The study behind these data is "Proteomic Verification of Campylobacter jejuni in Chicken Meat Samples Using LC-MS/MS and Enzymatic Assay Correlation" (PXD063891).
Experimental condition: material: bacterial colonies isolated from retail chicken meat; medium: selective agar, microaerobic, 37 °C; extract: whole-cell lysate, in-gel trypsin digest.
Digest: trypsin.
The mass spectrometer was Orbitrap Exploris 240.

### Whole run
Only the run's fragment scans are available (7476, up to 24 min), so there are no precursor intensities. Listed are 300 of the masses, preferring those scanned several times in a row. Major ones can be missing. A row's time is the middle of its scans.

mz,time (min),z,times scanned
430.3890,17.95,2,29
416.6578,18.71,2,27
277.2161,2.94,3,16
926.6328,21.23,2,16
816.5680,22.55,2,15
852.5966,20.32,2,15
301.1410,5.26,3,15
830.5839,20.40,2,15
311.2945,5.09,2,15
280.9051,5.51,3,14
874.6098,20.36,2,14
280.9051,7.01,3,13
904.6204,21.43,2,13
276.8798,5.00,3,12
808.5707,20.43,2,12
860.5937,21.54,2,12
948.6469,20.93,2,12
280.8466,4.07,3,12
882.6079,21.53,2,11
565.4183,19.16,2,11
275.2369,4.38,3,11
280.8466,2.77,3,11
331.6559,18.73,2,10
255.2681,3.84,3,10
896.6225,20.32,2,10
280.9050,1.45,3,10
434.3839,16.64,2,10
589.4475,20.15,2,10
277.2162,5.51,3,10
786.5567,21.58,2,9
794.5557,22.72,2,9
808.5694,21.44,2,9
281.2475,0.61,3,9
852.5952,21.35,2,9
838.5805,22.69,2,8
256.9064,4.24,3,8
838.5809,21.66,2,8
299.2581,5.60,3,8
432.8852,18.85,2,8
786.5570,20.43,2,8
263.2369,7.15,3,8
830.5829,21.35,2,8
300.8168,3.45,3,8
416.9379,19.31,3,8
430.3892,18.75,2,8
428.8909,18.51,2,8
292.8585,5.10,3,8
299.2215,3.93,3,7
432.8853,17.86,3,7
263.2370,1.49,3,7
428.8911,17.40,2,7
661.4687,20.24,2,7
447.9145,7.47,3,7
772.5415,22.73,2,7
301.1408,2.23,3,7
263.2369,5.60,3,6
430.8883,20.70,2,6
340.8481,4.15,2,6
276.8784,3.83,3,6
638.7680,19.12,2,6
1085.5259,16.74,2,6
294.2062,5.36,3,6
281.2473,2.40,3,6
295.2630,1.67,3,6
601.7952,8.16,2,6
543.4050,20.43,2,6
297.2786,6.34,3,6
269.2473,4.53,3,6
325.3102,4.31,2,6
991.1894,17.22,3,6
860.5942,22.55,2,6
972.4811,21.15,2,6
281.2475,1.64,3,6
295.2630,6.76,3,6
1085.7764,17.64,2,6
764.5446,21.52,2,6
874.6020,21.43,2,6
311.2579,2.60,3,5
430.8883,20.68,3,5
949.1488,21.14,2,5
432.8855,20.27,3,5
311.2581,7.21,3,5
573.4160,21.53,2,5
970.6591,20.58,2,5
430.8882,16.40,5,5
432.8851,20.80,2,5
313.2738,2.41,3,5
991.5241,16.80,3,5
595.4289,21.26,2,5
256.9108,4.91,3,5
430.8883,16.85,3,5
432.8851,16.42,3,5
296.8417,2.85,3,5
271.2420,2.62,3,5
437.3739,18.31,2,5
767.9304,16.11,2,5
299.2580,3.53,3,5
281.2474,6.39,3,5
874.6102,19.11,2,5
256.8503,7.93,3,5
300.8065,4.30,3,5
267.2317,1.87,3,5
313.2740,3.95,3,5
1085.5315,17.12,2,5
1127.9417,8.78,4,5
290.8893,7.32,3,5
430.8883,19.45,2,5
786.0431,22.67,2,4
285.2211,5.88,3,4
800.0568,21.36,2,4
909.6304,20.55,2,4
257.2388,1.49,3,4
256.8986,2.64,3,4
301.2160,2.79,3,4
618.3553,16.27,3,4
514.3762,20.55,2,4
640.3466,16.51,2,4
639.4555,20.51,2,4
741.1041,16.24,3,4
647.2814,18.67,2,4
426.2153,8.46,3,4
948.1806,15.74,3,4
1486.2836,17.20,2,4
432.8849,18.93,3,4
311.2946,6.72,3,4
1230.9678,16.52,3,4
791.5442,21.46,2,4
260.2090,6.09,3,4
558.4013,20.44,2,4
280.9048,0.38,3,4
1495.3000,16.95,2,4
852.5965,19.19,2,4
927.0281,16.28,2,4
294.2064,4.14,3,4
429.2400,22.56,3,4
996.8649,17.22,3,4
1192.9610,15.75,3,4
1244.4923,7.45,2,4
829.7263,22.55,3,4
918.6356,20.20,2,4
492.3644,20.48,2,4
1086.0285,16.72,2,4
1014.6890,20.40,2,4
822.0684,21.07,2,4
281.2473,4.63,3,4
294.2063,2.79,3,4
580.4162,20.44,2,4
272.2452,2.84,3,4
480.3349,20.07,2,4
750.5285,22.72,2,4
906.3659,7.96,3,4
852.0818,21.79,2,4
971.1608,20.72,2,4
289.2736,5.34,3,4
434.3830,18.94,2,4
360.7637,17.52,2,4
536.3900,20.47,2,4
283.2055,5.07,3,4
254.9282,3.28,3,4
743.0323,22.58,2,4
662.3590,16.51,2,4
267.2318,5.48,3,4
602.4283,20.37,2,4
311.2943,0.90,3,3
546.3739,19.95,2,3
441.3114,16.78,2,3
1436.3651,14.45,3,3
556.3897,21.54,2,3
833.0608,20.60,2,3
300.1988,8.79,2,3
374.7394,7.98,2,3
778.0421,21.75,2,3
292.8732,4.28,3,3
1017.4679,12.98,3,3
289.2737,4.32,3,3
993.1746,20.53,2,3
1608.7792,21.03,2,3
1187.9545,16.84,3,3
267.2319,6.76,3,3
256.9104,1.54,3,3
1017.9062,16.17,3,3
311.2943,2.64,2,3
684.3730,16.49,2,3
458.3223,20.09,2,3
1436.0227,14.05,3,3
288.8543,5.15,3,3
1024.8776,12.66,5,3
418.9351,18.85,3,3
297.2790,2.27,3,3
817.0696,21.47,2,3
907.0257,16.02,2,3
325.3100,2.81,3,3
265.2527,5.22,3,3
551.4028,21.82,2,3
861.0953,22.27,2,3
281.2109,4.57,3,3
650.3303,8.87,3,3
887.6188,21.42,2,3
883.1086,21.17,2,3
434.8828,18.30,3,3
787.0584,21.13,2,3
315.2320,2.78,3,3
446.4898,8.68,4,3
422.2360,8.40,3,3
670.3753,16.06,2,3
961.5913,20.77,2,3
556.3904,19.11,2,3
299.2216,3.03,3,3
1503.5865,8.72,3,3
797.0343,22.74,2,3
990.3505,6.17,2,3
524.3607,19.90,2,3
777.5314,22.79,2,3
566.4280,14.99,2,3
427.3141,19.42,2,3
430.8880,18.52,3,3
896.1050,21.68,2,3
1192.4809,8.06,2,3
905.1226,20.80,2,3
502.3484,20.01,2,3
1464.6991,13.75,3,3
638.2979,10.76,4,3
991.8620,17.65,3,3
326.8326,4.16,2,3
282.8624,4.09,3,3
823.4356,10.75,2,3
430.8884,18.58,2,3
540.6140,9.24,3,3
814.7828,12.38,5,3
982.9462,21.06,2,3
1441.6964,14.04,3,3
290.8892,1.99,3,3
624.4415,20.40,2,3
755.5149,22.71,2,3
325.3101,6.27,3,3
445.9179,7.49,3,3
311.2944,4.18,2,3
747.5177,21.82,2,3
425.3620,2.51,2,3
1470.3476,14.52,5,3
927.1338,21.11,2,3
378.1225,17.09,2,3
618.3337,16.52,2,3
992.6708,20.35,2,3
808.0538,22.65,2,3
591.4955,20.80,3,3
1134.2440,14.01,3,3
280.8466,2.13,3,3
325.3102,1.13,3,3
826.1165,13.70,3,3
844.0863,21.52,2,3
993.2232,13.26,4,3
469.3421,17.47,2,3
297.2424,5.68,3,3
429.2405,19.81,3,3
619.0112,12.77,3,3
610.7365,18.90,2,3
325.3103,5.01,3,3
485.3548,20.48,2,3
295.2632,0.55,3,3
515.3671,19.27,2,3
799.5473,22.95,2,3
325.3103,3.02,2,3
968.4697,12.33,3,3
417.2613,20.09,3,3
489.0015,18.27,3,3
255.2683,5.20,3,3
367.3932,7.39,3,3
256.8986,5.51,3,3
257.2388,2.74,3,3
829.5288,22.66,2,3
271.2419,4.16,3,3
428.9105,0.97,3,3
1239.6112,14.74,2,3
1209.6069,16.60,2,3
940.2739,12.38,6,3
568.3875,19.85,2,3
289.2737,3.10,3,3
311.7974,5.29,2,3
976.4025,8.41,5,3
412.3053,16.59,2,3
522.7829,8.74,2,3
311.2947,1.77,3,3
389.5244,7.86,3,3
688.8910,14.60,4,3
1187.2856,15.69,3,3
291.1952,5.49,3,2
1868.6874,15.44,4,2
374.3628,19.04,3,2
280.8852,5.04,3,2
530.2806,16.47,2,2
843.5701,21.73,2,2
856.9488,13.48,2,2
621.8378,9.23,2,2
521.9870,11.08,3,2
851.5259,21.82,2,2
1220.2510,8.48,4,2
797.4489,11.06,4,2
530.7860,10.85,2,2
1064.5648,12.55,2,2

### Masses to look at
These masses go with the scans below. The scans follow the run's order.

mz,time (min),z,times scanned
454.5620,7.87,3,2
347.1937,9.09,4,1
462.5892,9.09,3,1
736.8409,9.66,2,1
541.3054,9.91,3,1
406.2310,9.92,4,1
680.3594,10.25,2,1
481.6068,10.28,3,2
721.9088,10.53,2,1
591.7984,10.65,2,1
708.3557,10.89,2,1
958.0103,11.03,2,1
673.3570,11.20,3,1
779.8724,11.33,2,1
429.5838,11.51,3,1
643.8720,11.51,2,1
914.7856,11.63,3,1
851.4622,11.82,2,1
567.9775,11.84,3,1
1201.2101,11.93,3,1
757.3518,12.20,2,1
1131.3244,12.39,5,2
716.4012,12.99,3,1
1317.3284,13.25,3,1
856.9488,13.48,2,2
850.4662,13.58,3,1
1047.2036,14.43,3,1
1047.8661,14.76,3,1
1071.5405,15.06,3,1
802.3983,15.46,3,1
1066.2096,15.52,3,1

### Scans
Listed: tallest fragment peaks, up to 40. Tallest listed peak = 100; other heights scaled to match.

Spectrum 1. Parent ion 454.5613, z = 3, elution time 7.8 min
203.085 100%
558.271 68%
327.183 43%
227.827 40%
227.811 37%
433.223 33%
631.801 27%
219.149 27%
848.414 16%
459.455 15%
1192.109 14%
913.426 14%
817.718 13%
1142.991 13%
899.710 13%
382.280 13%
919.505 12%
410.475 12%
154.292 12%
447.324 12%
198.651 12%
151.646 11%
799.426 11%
What each peak is: a2 at 219.15 | y5^2 at 327.18 | y7^2 at 433.22 | y9^2 at 558.27 | y10^2 at 631.80 | y7-17 at 848.41
Peptide call: VFSYPDAHRNR [90%]

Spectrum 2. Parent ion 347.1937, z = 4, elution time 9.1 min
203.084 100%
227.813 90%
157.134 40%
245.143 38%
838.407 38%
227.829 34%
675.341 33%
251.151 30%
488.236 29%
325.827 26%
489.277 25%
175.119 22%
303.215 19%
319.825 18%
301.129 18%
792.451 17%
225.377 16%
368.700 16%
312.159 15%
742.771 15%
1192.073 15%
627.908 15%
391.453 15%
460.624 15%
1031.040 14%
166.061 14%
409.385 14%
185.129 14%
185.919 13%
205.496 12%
What each peak is: a2 at 157.13 | y1 at 175.12 | b2 at 185.13 | y4^2 at 245.14 | y2 at 303.22 | y8^3 at 325.83 | y8^2 at 488.24 | y4 at 489.28 | y6 at 675.34 | y7 at 838.41
Peptide call: IALLHYADGEKR [99%]

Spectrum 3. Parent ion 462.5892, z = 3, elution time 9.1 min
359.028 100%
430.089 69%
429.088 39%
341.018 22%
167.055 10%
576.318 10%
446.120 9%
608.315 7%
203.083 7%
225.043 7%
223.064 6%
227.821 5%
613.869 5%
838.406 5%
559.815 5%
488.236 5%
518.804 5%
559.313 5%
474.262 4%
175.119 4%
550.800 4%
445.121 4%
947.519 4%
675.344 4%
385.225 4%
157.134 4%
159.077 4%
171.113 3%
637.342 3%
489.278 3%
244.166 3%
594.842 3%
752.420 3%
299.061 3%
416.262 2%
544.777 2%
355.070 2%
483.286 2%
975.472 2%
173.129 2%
Same neutral mass as scan 2, in a different charge state and at about the same time. Shared peaks include that scan's y1, y4, y6, y7 and y8^2.
What each peak is: a2 at 157.13 | y1 at 175.12 | y8^2 at 488.24 | y4 at 489.28 | y9^2 at 544.78 | y6 at 675.34 | y7 at 838.41 | y8 at 975.47
Peptide call: IALLHYADGEKR [90%]

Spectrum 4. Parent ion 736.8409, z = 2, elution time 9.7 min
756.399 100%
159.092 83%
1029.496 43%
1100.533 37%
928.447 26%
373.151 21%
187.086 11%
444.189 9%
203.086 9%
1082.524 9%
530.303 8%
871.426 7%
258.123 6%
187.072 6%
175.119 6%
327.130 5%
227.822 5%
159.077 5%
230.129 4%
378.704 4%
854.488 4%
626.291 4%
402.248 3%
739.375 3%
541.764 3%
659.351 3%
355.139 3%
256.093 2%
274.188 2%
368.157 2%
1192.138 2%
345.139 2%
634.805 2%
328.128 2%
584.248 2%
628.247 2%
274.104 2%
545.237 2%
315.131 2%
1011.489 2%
What each peak is: a2 at 159.08 | imm(W) at 159.09 | y1 at 175.12 | b2 at 187.07 | int. AW-28 at 230.13 | int. TGD-18 at 256.09 | int. AW at 258.12 | int. TGD at 274.10 | y2 at 274.19 | int. ATGD at 345.14 | b3-18 at 355.14 | b3 at 373.15 | y6^2 at 378.70 | y3 at 402.25 | b4 at 444.19 | y4 at 530.30 | y10-18^2 at 541.76 | b5 at 545.24 | b6-18 at 584.25 | y11-18^2 at 634.81 | y5 at 659.35 | y6-17 at 739.38 | y6 at 756.40 | y7 at 871.43 | y8 at 928.45 | y9-18 at 1011.49 | y9 at 1029.50 | y10-18 at 1082.52 | y10 at 1100.53
Peptide call: DAWATGDPEQQVR [99%]

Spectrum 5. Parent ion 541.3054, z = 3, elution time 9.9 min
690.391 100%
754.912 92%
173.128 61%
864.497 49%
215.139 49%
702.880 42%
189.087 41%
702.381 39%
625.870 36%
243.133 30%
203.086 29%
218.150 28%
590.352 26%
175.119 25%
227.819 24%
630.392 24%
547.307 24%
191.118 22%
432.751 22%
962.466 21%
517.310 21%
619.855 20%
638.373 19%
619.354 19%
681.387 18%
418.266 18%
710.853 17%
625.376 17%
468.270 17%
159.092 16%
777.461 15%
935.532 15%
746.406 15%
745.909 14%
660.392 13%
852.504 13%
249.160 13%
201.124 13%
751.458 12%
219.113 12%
What each peak is: int. LS-28 at 173.13 | y1 at 175.12 | int. LS at 201.12 | a2 at 215.14 | b2 at 243.13 | b8-18^2 at 432.75 | y10^2 at 590.35 | y5 at 625.38 | y11^2 at 625.87 | y12-18^2 at 681.39 | y12^2 at 690.39 | y13-18^2 at 745.91 | y13-17^2 at 746.41 | y13^2 at 754.91 | b8-18 at 864.50
Peptide call: IEEAVALRDHLLSR [90%]

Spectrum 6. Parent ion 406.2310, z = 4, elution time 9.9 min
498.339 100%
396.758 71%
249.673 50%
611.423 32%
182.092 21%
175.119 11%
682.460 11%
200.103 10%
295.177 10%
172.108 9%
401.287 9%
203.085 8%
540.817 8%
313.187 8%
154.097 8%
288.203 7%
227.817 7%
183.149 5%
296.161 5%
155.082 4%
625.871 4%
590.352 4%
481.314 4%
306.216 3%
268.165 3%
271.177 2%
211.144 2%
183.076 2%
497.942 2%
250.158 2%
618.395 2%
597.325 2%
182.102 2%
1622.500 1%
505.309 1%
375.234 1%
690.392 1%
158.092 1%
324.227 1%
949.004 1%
Same neutral mass as scan 5, at another charge and at about the same time. Shared peaks include scan 5's y1, y10^2, y11^2 and y12^2.
What each peak is: y1-17 at 158.09 | y1 at 175.12 | y3 at 375.23 | y9^2 at 540.82 | y10^2 at 590.35 | y11^2 at 625.87 | y12^2 at 690.39
Peptide call: IEEAVALRDHLLSR [85%]

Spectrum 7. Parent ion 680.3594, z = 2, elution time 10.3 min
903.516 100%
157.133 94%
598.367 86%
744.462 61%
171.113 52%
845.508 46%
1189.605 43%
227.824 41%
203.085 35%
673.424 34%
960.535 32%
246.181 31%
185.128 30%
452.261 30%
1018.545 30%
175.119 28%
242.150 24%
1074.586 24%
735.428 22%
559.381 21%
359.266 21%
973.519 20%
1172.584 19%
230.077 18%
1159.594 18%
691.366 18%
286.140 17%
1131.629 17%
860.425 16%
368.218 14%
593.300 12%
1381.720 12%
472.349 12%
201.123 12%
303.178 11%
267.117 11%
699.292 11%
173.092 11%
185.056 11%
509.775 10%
What each peak is: b2 at 171.11 | y2 at 246.18 | b3 at 286.14 | y3 at 359.27 | y4 at 472.35 | y5 at 559.38 | y6 at 673.42 | y7 at 744.46 | y8 at 845.51 | y9 at 960.54 | y10 at 1074.59 | y11-17 at 1172.58 | y11 at 1189.61
Peptide call: GIDNDTANSLLVK [99%]

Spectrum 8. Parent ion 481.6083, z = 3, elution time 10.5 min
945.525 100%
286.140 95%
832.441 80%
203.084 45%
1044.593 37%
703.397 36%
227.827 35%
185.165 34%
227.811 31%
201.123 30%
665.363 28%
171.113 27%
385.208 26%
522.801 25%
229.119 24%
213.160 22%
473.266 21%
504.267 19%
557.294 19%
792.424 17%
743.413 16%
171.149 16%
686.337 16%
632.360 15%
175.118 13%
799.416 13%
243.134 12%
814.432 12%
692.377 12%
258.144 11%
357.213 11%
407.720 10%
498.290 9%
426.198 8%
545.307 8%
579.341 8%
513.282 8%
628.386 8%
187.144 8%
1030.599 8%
What each peak is: b2 at 171.11 | int. IV-28 at 185.17 | int. DI-28 at 201.12 | int. IV at 213.16 | int. DI at 229.12 | int. IE at 243.13 | a3 at 258.14 | b3 at 286.14 | int. KDL at 357.21 | int. GDIV at 385.21 | y7-18^2 at 407.72 | y8^2 at 473.27 | b5 at 498.29 | y4 at 504.27 | y9^2 at 522.80 | y10^2 at 579.34 | y5 at 632.36 | y12^2 at 665.36 | y6 at 703.40 | y7-18 at 814.43 | y7 at 832.44 | y8 at 945.53 | y9 at 1044.59
Peptide call: LGDIVIEAKDLEK [99%]

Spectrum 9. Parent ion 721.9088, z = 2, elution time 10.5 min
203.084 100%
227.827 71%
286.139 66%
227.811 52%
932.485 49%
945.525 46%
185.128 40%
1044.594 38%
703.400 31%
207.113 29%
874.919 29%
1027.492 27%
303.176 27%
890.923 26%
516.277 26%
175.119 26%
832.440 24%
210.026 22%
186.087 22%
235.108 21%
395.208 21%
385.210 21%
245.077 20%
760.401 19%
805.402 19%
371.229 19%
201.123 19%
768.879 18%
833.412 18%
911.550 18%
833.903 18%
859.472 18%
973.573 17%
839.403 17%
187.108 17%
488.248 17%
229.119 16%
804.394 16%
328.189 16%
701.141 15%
The same neutral mass as scan 8, in a different charge state and at about the same time. Shared peaks include scan 8's b3, y6, y7, y8 and y9.
What each peak is: b3 at 286.14 | y3-18 at 371.23 | y6 at 703.40 | y7 at 832.44 | y8 at 945.53 | y9 at 1044.59
Peptide call: LGDIVIEAKDLEK [90%]

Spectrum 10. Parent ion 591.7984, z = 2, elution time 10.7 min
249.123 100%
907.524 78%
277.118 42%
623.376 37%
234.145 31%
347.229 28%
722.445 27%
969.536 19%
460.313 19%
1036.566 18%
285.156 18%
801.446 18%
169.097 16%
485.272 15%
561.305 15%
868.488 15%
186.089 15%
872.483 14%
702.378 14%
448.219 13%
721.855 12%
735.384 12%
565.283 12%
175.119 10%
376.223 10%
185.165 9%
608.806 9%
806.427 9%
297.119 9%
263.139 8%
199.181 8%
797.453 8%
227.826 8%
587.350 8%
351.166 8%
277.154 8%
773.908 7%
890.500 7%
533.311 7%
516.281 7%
What each peak is: y1 at 175.12 | b4 at 448.22 | y7 at 735.38
Peptide call: AFTQGGFADLR [60%]
Probable second peptide in the scan: FEGQVYILSK (2+), giving y2 at 234.15 | b2 at 277.12 | y3 at 347.23 | y4 at 460.31 | y5 at 623.38 | y6 at 722.45 | y8 at 907.52 | y9 at 1036.57

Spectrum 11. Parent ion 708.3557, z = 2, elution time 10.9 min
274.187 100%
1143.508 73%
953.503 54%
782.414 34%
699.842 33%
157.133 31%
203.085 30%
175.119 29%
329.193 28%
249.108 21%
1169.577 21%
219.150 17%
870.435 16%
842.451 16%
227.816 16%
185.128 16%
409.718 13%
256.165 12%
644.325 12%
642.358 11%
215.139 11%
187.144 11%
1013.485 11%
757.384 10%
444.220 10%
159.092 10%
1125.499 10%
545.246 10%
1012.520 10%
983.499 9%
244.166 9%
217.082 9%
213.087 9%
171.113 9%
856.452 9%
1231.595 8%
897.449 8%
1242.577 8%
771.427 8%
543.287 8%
What each peak is: y1 at 175.12 | a2 at 219.15 | y3 at 329.19 | y4 at 444.22 | y5 at 543.29 | y6 at 642.36 | parent-17^2 at 699.84 | y7 at 757.38 | y8 at 856.45 | y9 at 953.50 | y11 at 1169.58
Peptide call: VFDTPVDVVDGPR [99%]

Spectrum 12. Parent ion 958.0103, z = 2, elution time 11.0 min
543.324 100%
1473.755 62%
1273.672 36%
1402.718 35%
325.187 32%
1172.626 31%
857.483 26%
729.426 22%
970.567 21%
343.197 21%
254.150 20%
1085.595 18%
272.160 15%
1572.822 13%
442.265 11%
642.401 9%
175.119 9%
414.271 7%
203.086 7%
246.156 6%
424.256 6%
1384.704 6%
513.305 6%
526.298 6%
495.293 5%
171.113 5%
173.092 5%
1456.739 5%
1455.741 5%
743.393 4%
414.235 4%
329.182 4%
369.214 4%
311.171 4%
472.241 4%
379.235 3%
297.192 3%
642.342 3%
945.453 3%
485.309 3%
What each peak is: b2 at 171.11 | int. TA at 173.09 | y1 at 175.12 | y2 at 246.16 | b3-18 at 254.15 | b3 at 272.16 | int. IQS-18 at 311.17 | b4-18 at 325.19 | int. IQS at 329.18 | b4 at 343.20 | int. PSIA at 369.21 | a5 at 414.27 | b5-18 at 424.26 | b5 at 442.27 | a6 at 485.31 | b6-18 at 495.29 | b6 at 513.31 | y5-17 at 526.30 | y5 at 543.32 | b7 at 642.34 | y7 at 729.43 | b8 at 743.39 | y8 at 857.48 | b10 at 945.45 | y9 at 970.57 | y10 at 1085.60 | y11 at 1172.63 | y12 at 1273.67 | y13-18 at 1384.70 | y13 at 1402.72 | y14-18 at 1455.74 | y14-17 at 1456.74 | y14 at 1473.76 | y15 at 1572.82
Peptide call: GLTAVAETSDIQSVPSIAR [99%]

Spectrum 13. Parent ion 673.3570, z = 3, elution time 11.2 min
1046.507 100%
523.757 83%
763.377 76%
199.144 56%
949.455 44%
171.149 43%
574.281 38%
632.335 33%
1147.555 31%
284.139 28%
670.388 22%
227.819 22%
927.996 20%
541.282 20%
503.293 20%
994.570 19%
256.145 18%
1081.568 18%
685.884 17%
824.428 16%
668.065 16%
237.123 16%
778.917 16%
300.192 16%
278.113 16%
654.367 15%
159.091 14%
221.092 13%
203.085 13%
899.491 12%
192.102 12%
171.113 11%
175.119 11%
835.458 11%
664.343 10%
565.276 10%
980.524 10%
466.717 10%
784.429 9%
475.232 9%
What each peak is: b2 at 221.09 | b3 at 278.11 | y12^2 at 685.88 | y14^2 at 778.92 | y15^2 at 835.46 | y17^2 at 899.49 | y18^2 at 928.00
Peptide call: YGGALADQRPDDLLATTLK [90%]
Probable second peptide in the scan: VVTPWMESGIAR (2+), giving y1 at 175.12 | b2 at 199.14 | b3 at 300.19 | y5 at 503.29 | y6 at 632.34 | y7 at 763.38 | y8 at 949.46 | y9 at 1046.51 | y10 at 1147.56

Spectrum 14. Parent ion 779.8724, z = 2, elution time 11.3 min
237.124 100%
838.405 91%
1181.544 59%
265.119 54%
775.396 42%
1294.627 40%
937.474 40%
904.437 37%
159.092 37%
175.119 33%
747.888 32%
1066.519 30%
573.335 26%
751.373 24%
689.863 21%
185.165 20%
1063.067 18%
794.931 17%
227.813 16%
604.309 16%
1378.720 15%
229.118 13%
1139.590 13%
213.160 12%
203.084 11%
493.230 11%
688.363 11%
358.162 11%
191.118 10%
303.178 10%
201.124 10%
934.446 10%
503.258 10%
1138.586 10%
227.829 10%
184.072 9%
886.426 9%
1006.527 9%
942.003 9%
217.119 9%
What each peak is: y1 at 175.12 | int. LD-28 at 201.12 | int. LD at 229.12 | a2 at 237.12 | b2 at 265.12 | y3 at 303.18 | int. LDE at 358.16 | b4 at 493.23 | y5 at 503.26 | y6 at 604.31 | y7 at 751.37 | y8 at 838.41 | y9 at 937.47 | y10 at 1066.52 | y11 at 1181.54 | y12 at 1294.63
Peptide call: TYLDEVSFTAEAGR [99%]

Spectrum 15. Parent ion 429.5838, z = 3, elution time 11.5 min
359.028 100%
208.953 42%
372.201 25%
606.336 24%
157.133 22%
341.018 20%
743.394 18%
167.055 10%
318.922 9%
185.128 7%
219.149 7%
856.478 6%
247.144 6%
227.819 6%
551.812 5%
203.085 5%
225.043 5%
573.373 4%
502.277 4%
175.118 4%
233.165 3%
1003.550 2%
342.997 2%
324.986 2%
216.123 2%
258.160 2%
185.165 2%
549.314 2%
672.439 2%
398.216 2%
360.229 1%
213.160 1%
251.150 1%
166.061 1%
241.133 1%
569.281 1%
What each peak is: a2 at 157.13 | y1 at 175.12 | b2 at 185.13 | int. LVF at 360.23 | y6^2 at 372.20 | int. FIH at 398.22 | y8^2 at 502.28 | y4 at 549.31 | y9^2 at 551.81 | y5 at 606.34 | y6 at 743.39 | y7 at 856.48 | y8 at 1003.55
Peptide call: ALVFIHGFNIR [99%]

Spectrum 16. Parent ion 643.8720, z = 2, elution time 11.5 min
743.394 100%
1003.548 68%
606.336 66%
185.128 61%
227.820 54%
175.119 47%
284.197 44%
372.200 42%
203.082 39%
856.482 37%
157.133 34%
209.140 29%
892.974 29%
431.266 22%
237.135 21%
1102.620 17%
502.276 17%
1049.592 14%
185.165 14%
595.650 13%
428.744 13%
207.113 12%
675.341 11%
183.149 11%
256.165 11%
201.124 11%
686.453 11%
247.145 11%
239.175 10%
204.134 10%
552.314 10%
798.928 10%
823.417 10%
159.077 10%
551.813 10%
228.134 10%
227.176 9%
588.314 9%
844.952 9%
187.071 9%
The same neutral mass as scan 15, in a different charge state and at about the same time. The peaks in common include scan 15's y1, y5, y6, y6^2, y7, y8, y8^2 and y9^2.
What each peak is: a2 at 157.13 | y1 at 175.12 | b2 at 185.13 | int. NI at 228.13 | int. VF at 247.15 | b3 at 284.20 | y6^2 at 372.20 | y7^2 at 428.74 | b4 at 431.27 | y8^2 at 502.28 | y9^2 at 551.81 | y9^2+i at 552.31 | y5 at 606.34 | y6 at 743.39 | y7 at 856.48 | y8 at 1003.55 | y9 at 1102.62
Peptide call: ALVFIHGFNIR [99%]

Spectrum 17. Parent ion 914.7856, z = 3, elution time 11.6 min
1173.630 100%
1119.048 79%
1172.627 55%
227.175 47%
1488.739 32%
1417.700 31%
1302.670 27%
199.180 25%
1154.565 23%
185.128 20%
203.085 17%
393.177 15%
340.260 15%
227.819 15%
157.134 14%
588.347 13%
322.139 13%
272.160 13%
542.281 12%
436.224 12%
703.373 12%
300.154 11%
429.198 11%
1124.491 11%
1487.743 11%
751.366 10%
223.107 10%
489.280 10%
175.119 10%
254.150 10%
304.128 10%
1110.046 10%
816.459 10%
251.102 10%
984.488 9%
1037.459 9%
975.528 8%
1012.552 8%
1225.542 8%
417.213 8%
What each peak is: a2 at 157.13 | b2 at 185.13 | b3-18 at 254.15 | b3 at 272.16 | int. ASY-18 at 304.13 | int. ASY at 322.14 | int. ASYA at 393.18 | b4-18 at 417.21 | y4 at 436.22 | y7 at 751.37 | y19^2 at 984.49 | y11 at 1037.46 | y22-18^2 at 1110.05 | y22^2 at 1119.05 | y12 at 1124.49 | y23^2 at 1154.57 | y13 at 1225.54
Peptide call: LASYAPGDLNRVFLTSGGGDSVESAMK [90%]

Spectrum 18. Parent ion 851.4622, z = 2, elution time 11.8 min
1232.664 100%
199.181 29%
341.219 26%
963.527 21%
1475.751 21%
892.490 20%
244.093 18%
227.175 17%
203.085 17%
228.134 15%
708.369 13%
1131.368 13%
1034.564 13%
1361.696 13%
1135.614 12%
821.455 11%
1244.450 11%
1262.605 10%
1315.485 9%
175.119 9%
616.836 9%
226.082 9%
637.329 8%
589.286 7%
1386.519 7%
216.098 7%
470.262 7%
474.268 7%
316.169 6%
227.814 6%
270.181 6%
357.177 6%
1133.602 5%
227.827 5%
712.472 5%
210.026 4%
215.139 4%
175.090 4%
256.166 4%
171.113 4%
What each peak is: int. GL at 171.11 | y1 at 175.12 | a2 at 199.18 | int. NE-28 at 216.10 | int. NE-18 at 226.08 | b2 at 227.18 | int. IN at 228.13 | int. NE at 244.09 | int. AAL at 256.17 | b3 at 341.22 | int. INE at 357.18 | b4 at 470.26 | y4 at 474.27 | y12^2 at 616.84 | y5 at 637.33 | y6 at 708.37 | y7 at 821.46 | y8 at 892.49 | y9 at 963.53 | y10 at 1034.56 | y11 at 1135.61 | y12 at 1232.66 | y13 at 1361.70 | y14 at 1475.75
Peptide call: IINEPTAAALAYGLER [99%]

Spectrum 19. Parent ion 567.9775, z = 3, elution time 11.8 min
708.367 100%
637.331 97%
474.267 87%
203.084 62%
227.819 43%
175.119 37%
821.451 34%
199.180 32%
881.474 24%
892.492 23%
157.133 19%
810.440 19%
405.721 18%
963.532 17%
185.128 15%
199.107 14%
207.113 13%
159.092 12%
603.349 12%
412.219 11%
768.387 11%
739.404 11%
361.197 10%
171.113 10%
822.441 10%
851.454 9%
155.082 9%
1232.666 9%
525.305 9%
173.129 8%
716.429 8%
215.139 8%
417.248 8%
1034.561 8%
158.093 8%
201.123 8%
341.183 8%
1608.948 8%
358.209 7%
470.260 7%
The same neutral mass as scan 18, in a different charge state and at about the same time. Shared peaks include that scan's y4, y5, y6, y7, y8, y9, y10 and y12.
What each peak is: int. AL-28 at 157.13 | y1-17 at 158.09 | int. GL at 171.11 | y1 at 175.12 | int. AL at 185.13 | int. PT at 199.11 | a2 at 199.18 | int. PTAA at 341.18 | int. PTAAA at 412.22 | y3 at 417.25 | b4 at 470.26 | y4 at 474.27 | int. PTAAAL at 525.31 | y5 at 637.33 | y6 at 708.37 | b7 at 739.40 | b8 at 810.44 | y7 at 821.45 | b9 at 881.47 | y8 at 892.49 | y9 at 963.53 | y10 at 1034.56 | y12 at 1232.67
Peptide call: IINEPTAAALAYGLER [99%]

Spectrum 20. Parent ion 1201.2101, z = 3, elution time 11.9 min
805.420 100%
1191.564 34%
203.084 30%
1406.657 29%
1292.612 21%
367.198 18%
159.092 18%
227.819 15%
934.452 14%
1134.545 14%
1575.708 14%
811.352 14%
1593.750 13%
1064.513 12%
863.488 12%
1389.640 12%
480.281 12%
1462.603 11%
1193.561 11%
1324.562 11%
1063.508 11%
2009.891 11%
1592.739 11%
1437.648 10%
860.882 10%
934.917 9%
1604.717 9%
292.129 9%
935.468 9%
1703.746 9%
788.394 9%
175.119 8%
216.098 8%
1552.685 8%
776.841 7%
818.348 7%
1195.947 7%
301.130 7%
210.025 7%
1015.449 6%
What each peak is: imm(W) at 159.09 | int. NT at 216.10 | b2 at 292.13 | int. WN at 301.13 | y3 at 367.20 | y4 at 480.28 | b13^2 at 776.84 | y8-17 at 788.39 | y8 at 805.42 | b14-18^2 at 811.35 | b15-18^2 at 860.88 | y10 at 1063.51 | y10+i at 1064.51 | y11 at 1134.55 | y12 at 1191.56 | y13 at 1292.61 | b11 at 1324.56 | y14-17 at 1389.64 | y14 at 1406.66 | b12 at 1437.65 | b13 at 1552.69 | y15-17 at 1575.71 | y15 at 1592.74 | y15+i at 1593.75 | b18 at 2009.89
Peptide call: YQNTPGHSFYEIDSVEAAWNTGAEEPGGNLGYK [90%]

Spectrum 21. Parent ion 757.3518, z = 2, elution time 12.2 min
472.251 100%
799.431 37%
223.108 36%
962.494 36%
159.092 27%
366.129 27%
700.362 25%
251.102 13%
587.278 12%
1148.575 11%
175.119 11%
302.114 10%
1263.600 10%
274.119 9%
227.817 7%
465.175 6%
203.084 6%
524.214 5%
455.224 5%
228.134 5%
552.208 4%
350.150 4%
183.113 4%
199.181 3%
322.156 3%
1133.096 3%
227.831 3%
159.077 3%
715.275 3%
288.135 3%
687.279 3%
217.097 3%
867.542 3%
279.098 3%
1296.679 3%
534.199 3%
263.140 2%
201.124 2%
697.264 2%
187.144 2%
What each peak is: imm(W) at 159.09 | y1 at 175.12 | a2 at 223.11 | b2 at 251.10 | int. YV at 263.14 | int. DW-28 at 274.12 | int. YD at 279.10 | int. DW at 302.11 | int. WY-28 at 322.16 | int. WY at 350.15 | b3 at 366.13 | y4-17 at 455.22 | int. YDW at 465.18 | y4 at 472.25 | a4 at 524.21 | b4-18 at 534.20 | b4 at 552.21 | y5 at 587.28 | a5 at 687.28 | b5-18 at 697.26 | y6 at 700.36 | b5 at 715.28 | y7 at 799.43 | y8 at 962.49 | y9 at 1148.58 | y10 at 1263.60
Peptide call: SYDWYVLDPAER [99%]

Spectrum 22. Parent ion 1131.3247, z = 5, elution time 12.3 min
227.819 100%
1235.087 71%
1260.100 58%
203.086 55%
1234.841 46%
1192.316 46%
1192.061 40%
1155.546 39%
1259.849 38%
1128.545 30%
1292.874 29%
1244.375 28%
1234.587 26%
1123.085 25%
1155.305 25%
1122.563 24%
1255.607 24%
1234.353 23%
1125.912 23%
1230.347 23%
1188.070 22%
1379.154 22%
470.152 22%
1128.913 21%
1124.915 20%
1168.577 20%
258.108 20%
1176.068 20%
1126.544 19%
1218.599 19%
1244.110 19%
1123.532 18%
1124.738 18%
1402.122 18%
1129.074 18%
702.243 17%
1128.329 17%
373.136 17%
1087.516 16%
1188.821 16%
What each peak is: -
Peptide call: no reliable match

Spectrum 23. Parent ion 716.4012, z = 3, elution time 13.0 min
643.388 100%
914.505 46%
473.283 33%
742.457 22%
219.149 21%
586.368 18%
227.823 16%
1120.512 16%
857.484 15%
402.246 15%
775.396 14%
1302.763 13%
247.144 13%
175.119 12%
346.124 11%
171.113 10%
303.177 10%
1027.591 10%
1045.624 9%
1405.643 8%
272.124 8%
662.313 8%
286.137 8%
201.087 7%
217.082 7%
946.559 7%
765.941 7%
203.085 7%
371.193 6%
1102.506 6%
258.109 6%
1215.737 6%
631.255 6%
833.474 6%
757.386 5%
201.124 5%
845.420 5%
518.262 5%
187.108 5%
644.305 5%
What each peak is: y2-17 at 201.12 | a2 at 219.15 | b2 at 247.14 | b5 at 518.26 | y15^2 at 765.94 | y8 at 833.47 | y9 at 946.56 | y10 at 1045.62 | y12 at 1215.74 | y13 at 1302.76
Peptide call: VFAEAVDISGIVLTKLDGTAK [90%]
Probable second peptide in the scan: IGEAFSGISEELGDVGLAVQR (3+), giving b2 at 171.11 | y1 at 175.12 | y2 at 303.18 | b4 at 371.19 | y3 at 402.25 | y4 at 473.28 | y5 at 586.37 | y6 at 643.39 | b7 at 662.31 | y7 at 742.46 | b8 at 775.40 | y8 at 857.48 | y9 at 914.51 | y10 at 1027.59 | b11 at 1120.51 | b14 at 1405.64

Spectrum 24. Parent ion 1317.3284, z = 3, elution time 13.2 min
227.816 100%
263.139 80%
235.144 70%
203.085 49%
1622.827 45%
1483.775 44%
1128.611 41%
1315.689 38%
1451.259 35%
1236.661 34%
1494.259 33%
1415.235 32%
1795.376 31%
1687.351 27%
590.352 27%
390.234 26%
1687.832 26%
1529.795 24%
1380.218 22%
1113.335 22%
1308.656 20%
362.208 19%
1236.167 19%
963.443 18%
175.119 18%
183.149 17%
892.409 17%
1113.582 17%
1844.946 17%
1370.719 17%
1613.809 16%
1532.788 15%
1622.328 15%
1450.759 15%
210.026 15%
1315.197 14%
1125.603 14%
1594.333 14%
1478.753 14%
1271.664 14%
What each peak is: a2 at 235.14 | b2 at 263.14 | b3 at 362.21 | y4 at 390.23 | y6 at 590.35 | b8 at 892.41 | b9 at 963.44 | y21^2 at 1128.61 | y24^2 at 1236.17 | y24^2+i at 1236.66 | y25^2 at 1271.66 | y26^2 at 1315.20 | y26^2+i at 1315.69 | y27-18^2 at 1370.72 | y28^2 at 1415.24 | y29^2 at 1450.76 | y29^2+i at 1451.26 | y30^2 at 1494.26 | y31^2 at 1529.80 | y33-17^2 at 1613.81 | y33^2 at 1622.33 | y33^2+i at 1622.83 | b36^2 at 1844.95
Peptide call: YVVSEEGQASAAESAGSAPLSNDLRSQINTVLDSIKVSG [90%]

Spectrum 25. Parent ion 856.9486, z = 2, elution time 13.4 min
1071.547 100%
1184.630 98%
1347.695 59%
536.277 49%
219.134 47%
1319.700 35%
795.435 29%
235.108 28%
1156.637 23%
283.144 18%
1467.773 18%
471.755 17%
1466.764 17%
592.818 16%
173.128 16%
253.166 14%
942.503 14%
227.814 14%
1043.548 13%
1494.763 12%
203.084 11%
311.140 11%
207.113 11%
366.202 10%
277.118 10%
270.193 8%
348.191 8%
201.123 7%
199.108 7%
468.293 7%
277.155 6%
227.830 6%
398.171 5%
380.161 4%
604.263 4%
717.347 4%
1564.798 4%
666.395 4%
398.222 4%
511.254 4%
What each peak is: int. PT at 199.11 | y2-18 at 201.12 | int. FS-28 at 207.11 | y2 at 219.13 | int. FS at 235.11 | b2-17 at 253.17 | b2 at 270.19 | int. EF at 277.12 | int. LY at 277.16 | int. YF-28 at 283.14 | int. YF at 311.14 | y3-18 at 348.19 | y3 at 366.20 | int. YFS-18 at 380.16 | int. YFS at 398.17 | b7^2 at 398.22 | b4 at 468.29 | b8^2 at 471.76 | y4-18 at 511.25 | b9^2 at 536.28 | b10^2 at 592.82 | int. PTEFE at 604.26 | b6 at 666.40 | int. PTEFEL at 717.35 | b7 at 795.44 | b8 at 942.50 | a9 at 1043.55 | b9 at 1071.55 | a10 at 1156.64 | b10 at 1184.63 | a11 at 1319.70 | b11 at 1347.70 | a12 at 1466.76 | a12+i at 1467.77 | b12 at 1494.76
Peptide call: LRPTPTEFELYFSI [99%]

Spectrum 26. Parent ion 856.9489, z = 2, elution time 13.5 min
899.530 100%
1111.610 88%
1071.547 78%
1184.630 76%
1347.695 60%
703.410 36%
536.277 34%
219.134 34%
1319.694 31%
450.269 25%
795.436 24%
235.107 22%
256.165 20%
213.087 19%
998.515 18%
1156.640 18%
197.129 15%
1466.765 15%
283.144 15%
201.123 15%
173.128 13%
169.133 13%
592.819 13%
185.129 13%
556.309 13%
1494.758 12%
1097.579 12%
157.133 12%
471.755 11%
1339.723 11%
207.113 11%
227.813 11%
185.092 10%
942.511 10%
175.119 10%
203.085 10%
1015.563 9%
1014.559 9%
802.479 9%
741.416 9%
The same precursor as scan 25 and at about the same time. Shared peaks include scan 25's b8^2, b9, b9^2, b10, b10^2, b11, b12 and y2.
What each peak is: y2-18 at 201.12 | y2 at 219.13 | b8^2 at 471.76 | b9^2 at 536.28 | b10^2 at 592.82 | b7 at 795.44 | b8 at 942.51 | b9 at 1071.55 | a10 at 1156.64 | b10 at 1184.63 | a11 at 1319.69 | b11 at 1347.70 | a12 at 1466.77 | b12 at 1494.76
Peptide call: LRPTPTEFELYFSI [90%]

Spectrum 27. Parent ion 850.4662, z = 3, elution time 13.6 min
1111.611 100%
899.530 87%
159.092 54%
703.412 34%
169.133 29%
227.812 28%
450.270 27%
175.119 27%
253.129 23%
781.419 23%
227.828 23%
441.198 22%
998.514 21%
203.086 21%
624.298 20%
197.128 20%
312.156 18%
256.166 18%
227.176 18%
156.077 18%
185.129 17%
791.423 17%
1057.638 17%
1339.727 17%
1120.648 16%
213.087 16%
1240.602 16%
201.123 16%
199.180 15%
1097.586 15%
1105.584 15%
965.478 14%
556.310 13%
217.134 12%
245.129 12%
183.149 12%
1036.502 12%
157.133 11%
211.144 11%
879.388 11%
What each peak is: a2 at 157.13 | int. PV-28 at 169.13 | y1 at 175.12 | int. IP-28 at 183.15 | b2 at 185.13 | int. PV at 197.13 | int. TV at 201.12 | int. IP at 211.14 | int. PD at 213.09 | b3 at 256.17 | int. DPV at 312.16 | int. DIPD at 441.20 | y9^2 at 450.27 | y11^2 at 556.31 | y7 at 703.41 | y9 at 899.53 | b10 at 998.51 | b11 at 1097.59 | y11 at 1111.61 | y13 at 1339.73
Peptide call: IAAIADSVEQVIDIPDPVGTTVLGR [90%]

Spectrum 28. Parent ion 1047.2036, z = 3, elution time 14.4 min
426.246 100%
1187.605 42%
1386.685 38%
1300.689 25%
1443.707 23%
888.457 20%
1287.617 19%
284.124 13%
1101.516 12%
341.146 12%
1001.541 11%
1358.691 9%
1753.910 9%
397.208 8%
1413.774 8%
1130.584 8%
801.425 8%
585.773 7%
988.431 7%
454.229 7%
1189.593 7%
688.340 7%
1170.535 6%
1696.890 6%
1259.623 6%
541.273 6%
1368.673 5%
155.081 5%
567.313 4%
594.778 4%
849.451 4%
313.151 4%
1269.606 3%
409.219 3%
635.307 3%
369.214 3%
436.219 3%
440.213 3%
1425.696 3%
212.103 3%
What each peak is: int. GP at 155.08 | int. GPG at 212.10 | int. PGE at 284.12 | int. GPGE at 341.15 | int. PGEI at 397.21 | y4-17 at 409.22 | y4 at 426.25 | y8-17^2 at 436.22 | y5 at 541.27 | int. PGEIIG at 567.31 | b11-18^2 at 585.77 | b11^2 at 594.78 | b12-18^2 at 635.31 | y6 at 688.34 | y7 at 801.43 | y8 at 888.46 | b9 at 988.43 | y9 at 1001.54 | b10 at 1101.52 | y10 at 1130.58 | b11-18 at 1170.54 | y11 at 1187.61 | a12 at 1259.62 | b12-18 at 1269.61 | b12 at 1287.62 | y12 at 1300.69 | a13 at 1358.69 | b13-18 at 1368.67 | b13 at 1386.69 | y13 at 1413.77 | b14-18 at 1425.70 | b14 at 1443.71 | y16 at 1696.89 | y17 at 1753.91
Peptide call: ESSDGRENLLSVVGPGEIIGELSLFDPGPR [99%]

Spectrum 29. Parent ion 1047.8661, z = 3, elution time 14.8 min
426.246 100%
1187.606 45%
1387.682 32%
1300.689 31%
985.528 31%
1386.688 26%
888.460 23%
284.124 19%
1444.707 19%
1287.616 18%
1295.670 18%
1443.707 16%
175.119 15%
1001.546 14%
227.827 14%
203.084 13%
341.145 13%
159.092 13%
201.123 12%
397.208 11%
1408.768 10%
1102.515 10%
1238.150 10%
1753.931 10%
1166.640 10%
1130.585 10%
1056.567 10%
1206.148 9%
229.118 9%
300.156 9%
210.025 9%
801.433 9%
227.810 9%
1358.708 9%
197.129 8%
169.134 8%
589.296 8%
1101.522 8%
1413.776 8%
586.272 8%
What each peak is: y1 at 175.12 | int. LS at 201.12 | int. PGE at 284.12 | int. GEI at 300.16 | int. GPGE at 341.15 | int. PGEI at 397.21 | y4 at 426.25 | y7 at 801.43 | y8 at 888.46 | y9 at 1001.55 | b10 at 1101.52 | y10 at 1130.59 | y11 at 1187.61 | b12 at 1287.62 | y12 at 1300.69 | b13 at 1386.69 | b13+i at 1387.68 | y13 at 1413.78 | b14 at 1443.71 | b14+i at 1444.71
Peptide call: ESSDGRENLLSVVGPGEIIGELSLFDPGPR via the M+2 peak [90%]

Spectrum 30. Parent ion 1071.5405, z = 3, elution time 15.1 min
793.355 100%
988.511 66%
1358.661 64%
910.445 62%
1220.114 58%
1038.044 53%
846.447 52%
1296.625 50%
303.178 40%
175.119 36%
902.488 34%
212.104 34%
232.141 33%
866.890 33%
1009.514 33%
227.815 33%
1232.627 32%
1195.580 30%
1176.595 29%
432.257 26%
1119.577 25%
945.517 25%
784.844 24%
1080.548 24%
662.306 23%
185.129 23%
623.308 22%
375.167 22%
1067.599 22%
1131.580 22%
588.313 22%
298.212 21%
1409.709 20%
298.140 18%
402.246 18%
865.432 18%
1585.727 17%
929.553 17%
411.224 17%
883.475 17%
What each peak is: y1 at 175.12 | b2 at 185.13 | y2 at 232.14 | b3 at 298.21 | y3 at 303.18 | int. PNY at 375.17 | y4 at 402.25 | y8-64 at 846.45 | y8 at 910.45 | y9-64 at 945.52 | y9 at 1009.51 | b10 at 1067.60 | y10 at 1080.55 | y11-64 at 1131.58 | y11 at 1195.58 | y12-64 at 1232.63 | y12 at 1296.63 | y13 at 1409.71
Peptide call: IALIDGQWVAFPNYSQLTDAVFDM(+15.99)VVAGR [90%]

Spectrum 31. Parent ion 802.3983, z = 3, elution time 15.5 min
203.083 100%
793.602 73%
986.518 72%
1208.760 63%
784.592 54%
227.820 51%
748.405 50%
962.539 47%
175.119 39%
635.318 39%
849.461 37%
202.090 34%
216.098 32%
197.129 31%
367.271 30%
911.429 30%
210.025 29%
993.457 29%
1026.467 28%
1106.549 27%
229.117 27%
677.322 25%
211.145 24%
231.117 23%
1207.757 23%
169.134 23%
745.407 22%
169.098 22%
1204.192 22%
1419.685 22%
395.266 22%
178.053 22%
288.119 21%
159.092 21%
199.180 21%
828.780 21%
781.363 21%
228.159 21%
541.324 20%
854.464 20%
What each peak is: y1 at 175.12 | y7 at 911.43 | b10 at 986.52 | y8 at 1026.47 | y11 at 1419.69
Peptide call: EKASAGFPVVVFFDEMESLFR [35%]
Probable second peptide in the scan: LTGEIPSGVTATDVVLTITDMLR (3+), giving y5 at 635.32 | y6 at 748.41 | b9 at 854.46 | y8 at 962.54

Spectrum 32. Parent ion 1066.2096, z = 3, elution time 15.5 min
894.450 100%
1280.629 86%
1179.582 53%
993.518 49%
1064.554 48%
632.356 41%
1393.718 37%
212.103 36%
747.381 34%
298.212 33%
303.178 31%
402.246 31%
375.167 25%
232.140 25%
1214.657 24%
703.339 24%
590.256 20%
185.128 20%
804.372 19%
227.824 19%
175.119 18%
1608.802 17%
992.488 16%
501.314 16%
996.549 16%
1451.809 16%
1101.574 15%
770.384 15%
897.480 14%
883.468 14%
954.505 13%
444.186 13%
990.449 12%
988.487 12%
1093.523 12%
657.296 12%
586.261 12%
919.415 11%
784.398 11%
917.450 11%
Relative to scan 30, this peptide measures about 15.99 Da lighter. Shared peaks include that scan's b2, b3, y1, y2, y3 and y4. Shifted by that mass: that scan's y8 to 894.45, y9 to 993.52, y10 to 1064.55, y11 to 1179.58, y12 to 1280.63.
What each peak is: y1 at 175.12 | b2 at 185.13 | int. PN at 212.10 | y2 at 232.14 | b3 at 298.21 | y3 at 303.18 | int. PNY at 375.17 | y4 at 402.25 | y5 at 501.31 | int. PNYSQ at 590.26 | y6 at 632.36 | int. PNYSQL at 703.34 | y7 at 747.38 | y8 at 894.45 | b8 at 897.48 | y9 at 993.52 | b9 at 996.55 | y10 at 1064.55 | y11 at 1179.58 | b11 at 1214.66 | y12 at 1280.63 | y13 at 1393.72 | y15 at 1608.80
Peptide call: IALIDGQWVAFPNYSQLTDAVFDMVVAGR [99%]

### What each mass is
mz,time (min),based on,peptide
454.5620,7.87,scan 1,VFSYPDAHRNR
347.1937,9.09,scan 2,IALLHYADGEKR
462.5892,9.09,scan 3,IALLHYADGEKR
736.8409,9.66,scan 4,DAWATGDPEQQVR
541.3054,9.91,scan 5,IEEAVALRDHLLSR
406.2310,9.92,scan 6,IEEAVALRDHLLSR
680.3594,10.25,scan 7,GIDNDTANSLLVK
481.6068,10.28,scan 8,LGDIVIEAKDLEK
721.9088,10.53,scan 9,LGDIVIEAKDLEK
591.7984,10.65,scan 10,AFTQGGFADLR (uncertain)
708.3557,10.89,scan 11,VFDTPVDVVDGPR
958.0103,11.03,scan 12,GLTAVAETSDIQSVPSIAR
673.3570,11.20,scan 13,YGGALADQRPDDLLATTLK
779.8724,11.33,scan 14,TYLDEVSFTAEAGR
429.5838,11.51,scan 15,ALVFIHGFNIR
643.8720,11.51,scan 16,ALVFIHGFNIR
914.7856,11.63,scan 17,LASYAPGDLNRVFLTSGGGDSVESAMK
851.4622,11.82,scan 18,IINEPTAAALAYGLER
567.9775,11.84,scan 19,IINEPTAAALAYGLER
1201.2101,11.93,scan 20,YQNTPGHSFYEIDSVEAAWNTGAEEPGGNLGYK
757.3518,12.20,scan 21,SYDWYVLDPAER
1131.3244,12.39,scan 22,unknown
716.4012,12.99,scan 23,VFAEAVDISGIVLTKLDGTAK
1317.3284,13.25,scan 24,YVVSEEGQASAAESAGSAPLSNDLRSQINTVLDSIKVSG
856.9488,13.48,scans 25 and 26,LRPTPTEFELYFSI
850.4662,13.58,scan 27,IAAIADSVEQVIDIPDPVGTTVLGR
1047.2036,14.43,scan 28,ESSDGRENLLSVVGPGEIIGELSLFDPGPR
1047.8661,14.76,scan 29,ESSDGRENLLSVVGPGEIIGELSLFDPGPR via the M+2 peak
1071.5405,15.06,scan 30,IALIDGQWVAFPNYSQLTDAVFDM(+15.99)VVAGR
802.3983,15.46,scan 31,EKASAGFPVVVFFDEMESLFR (only a guess)
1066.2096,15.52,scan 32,IALIDGQWVAFPNYSQLTDAVFDMVVAGR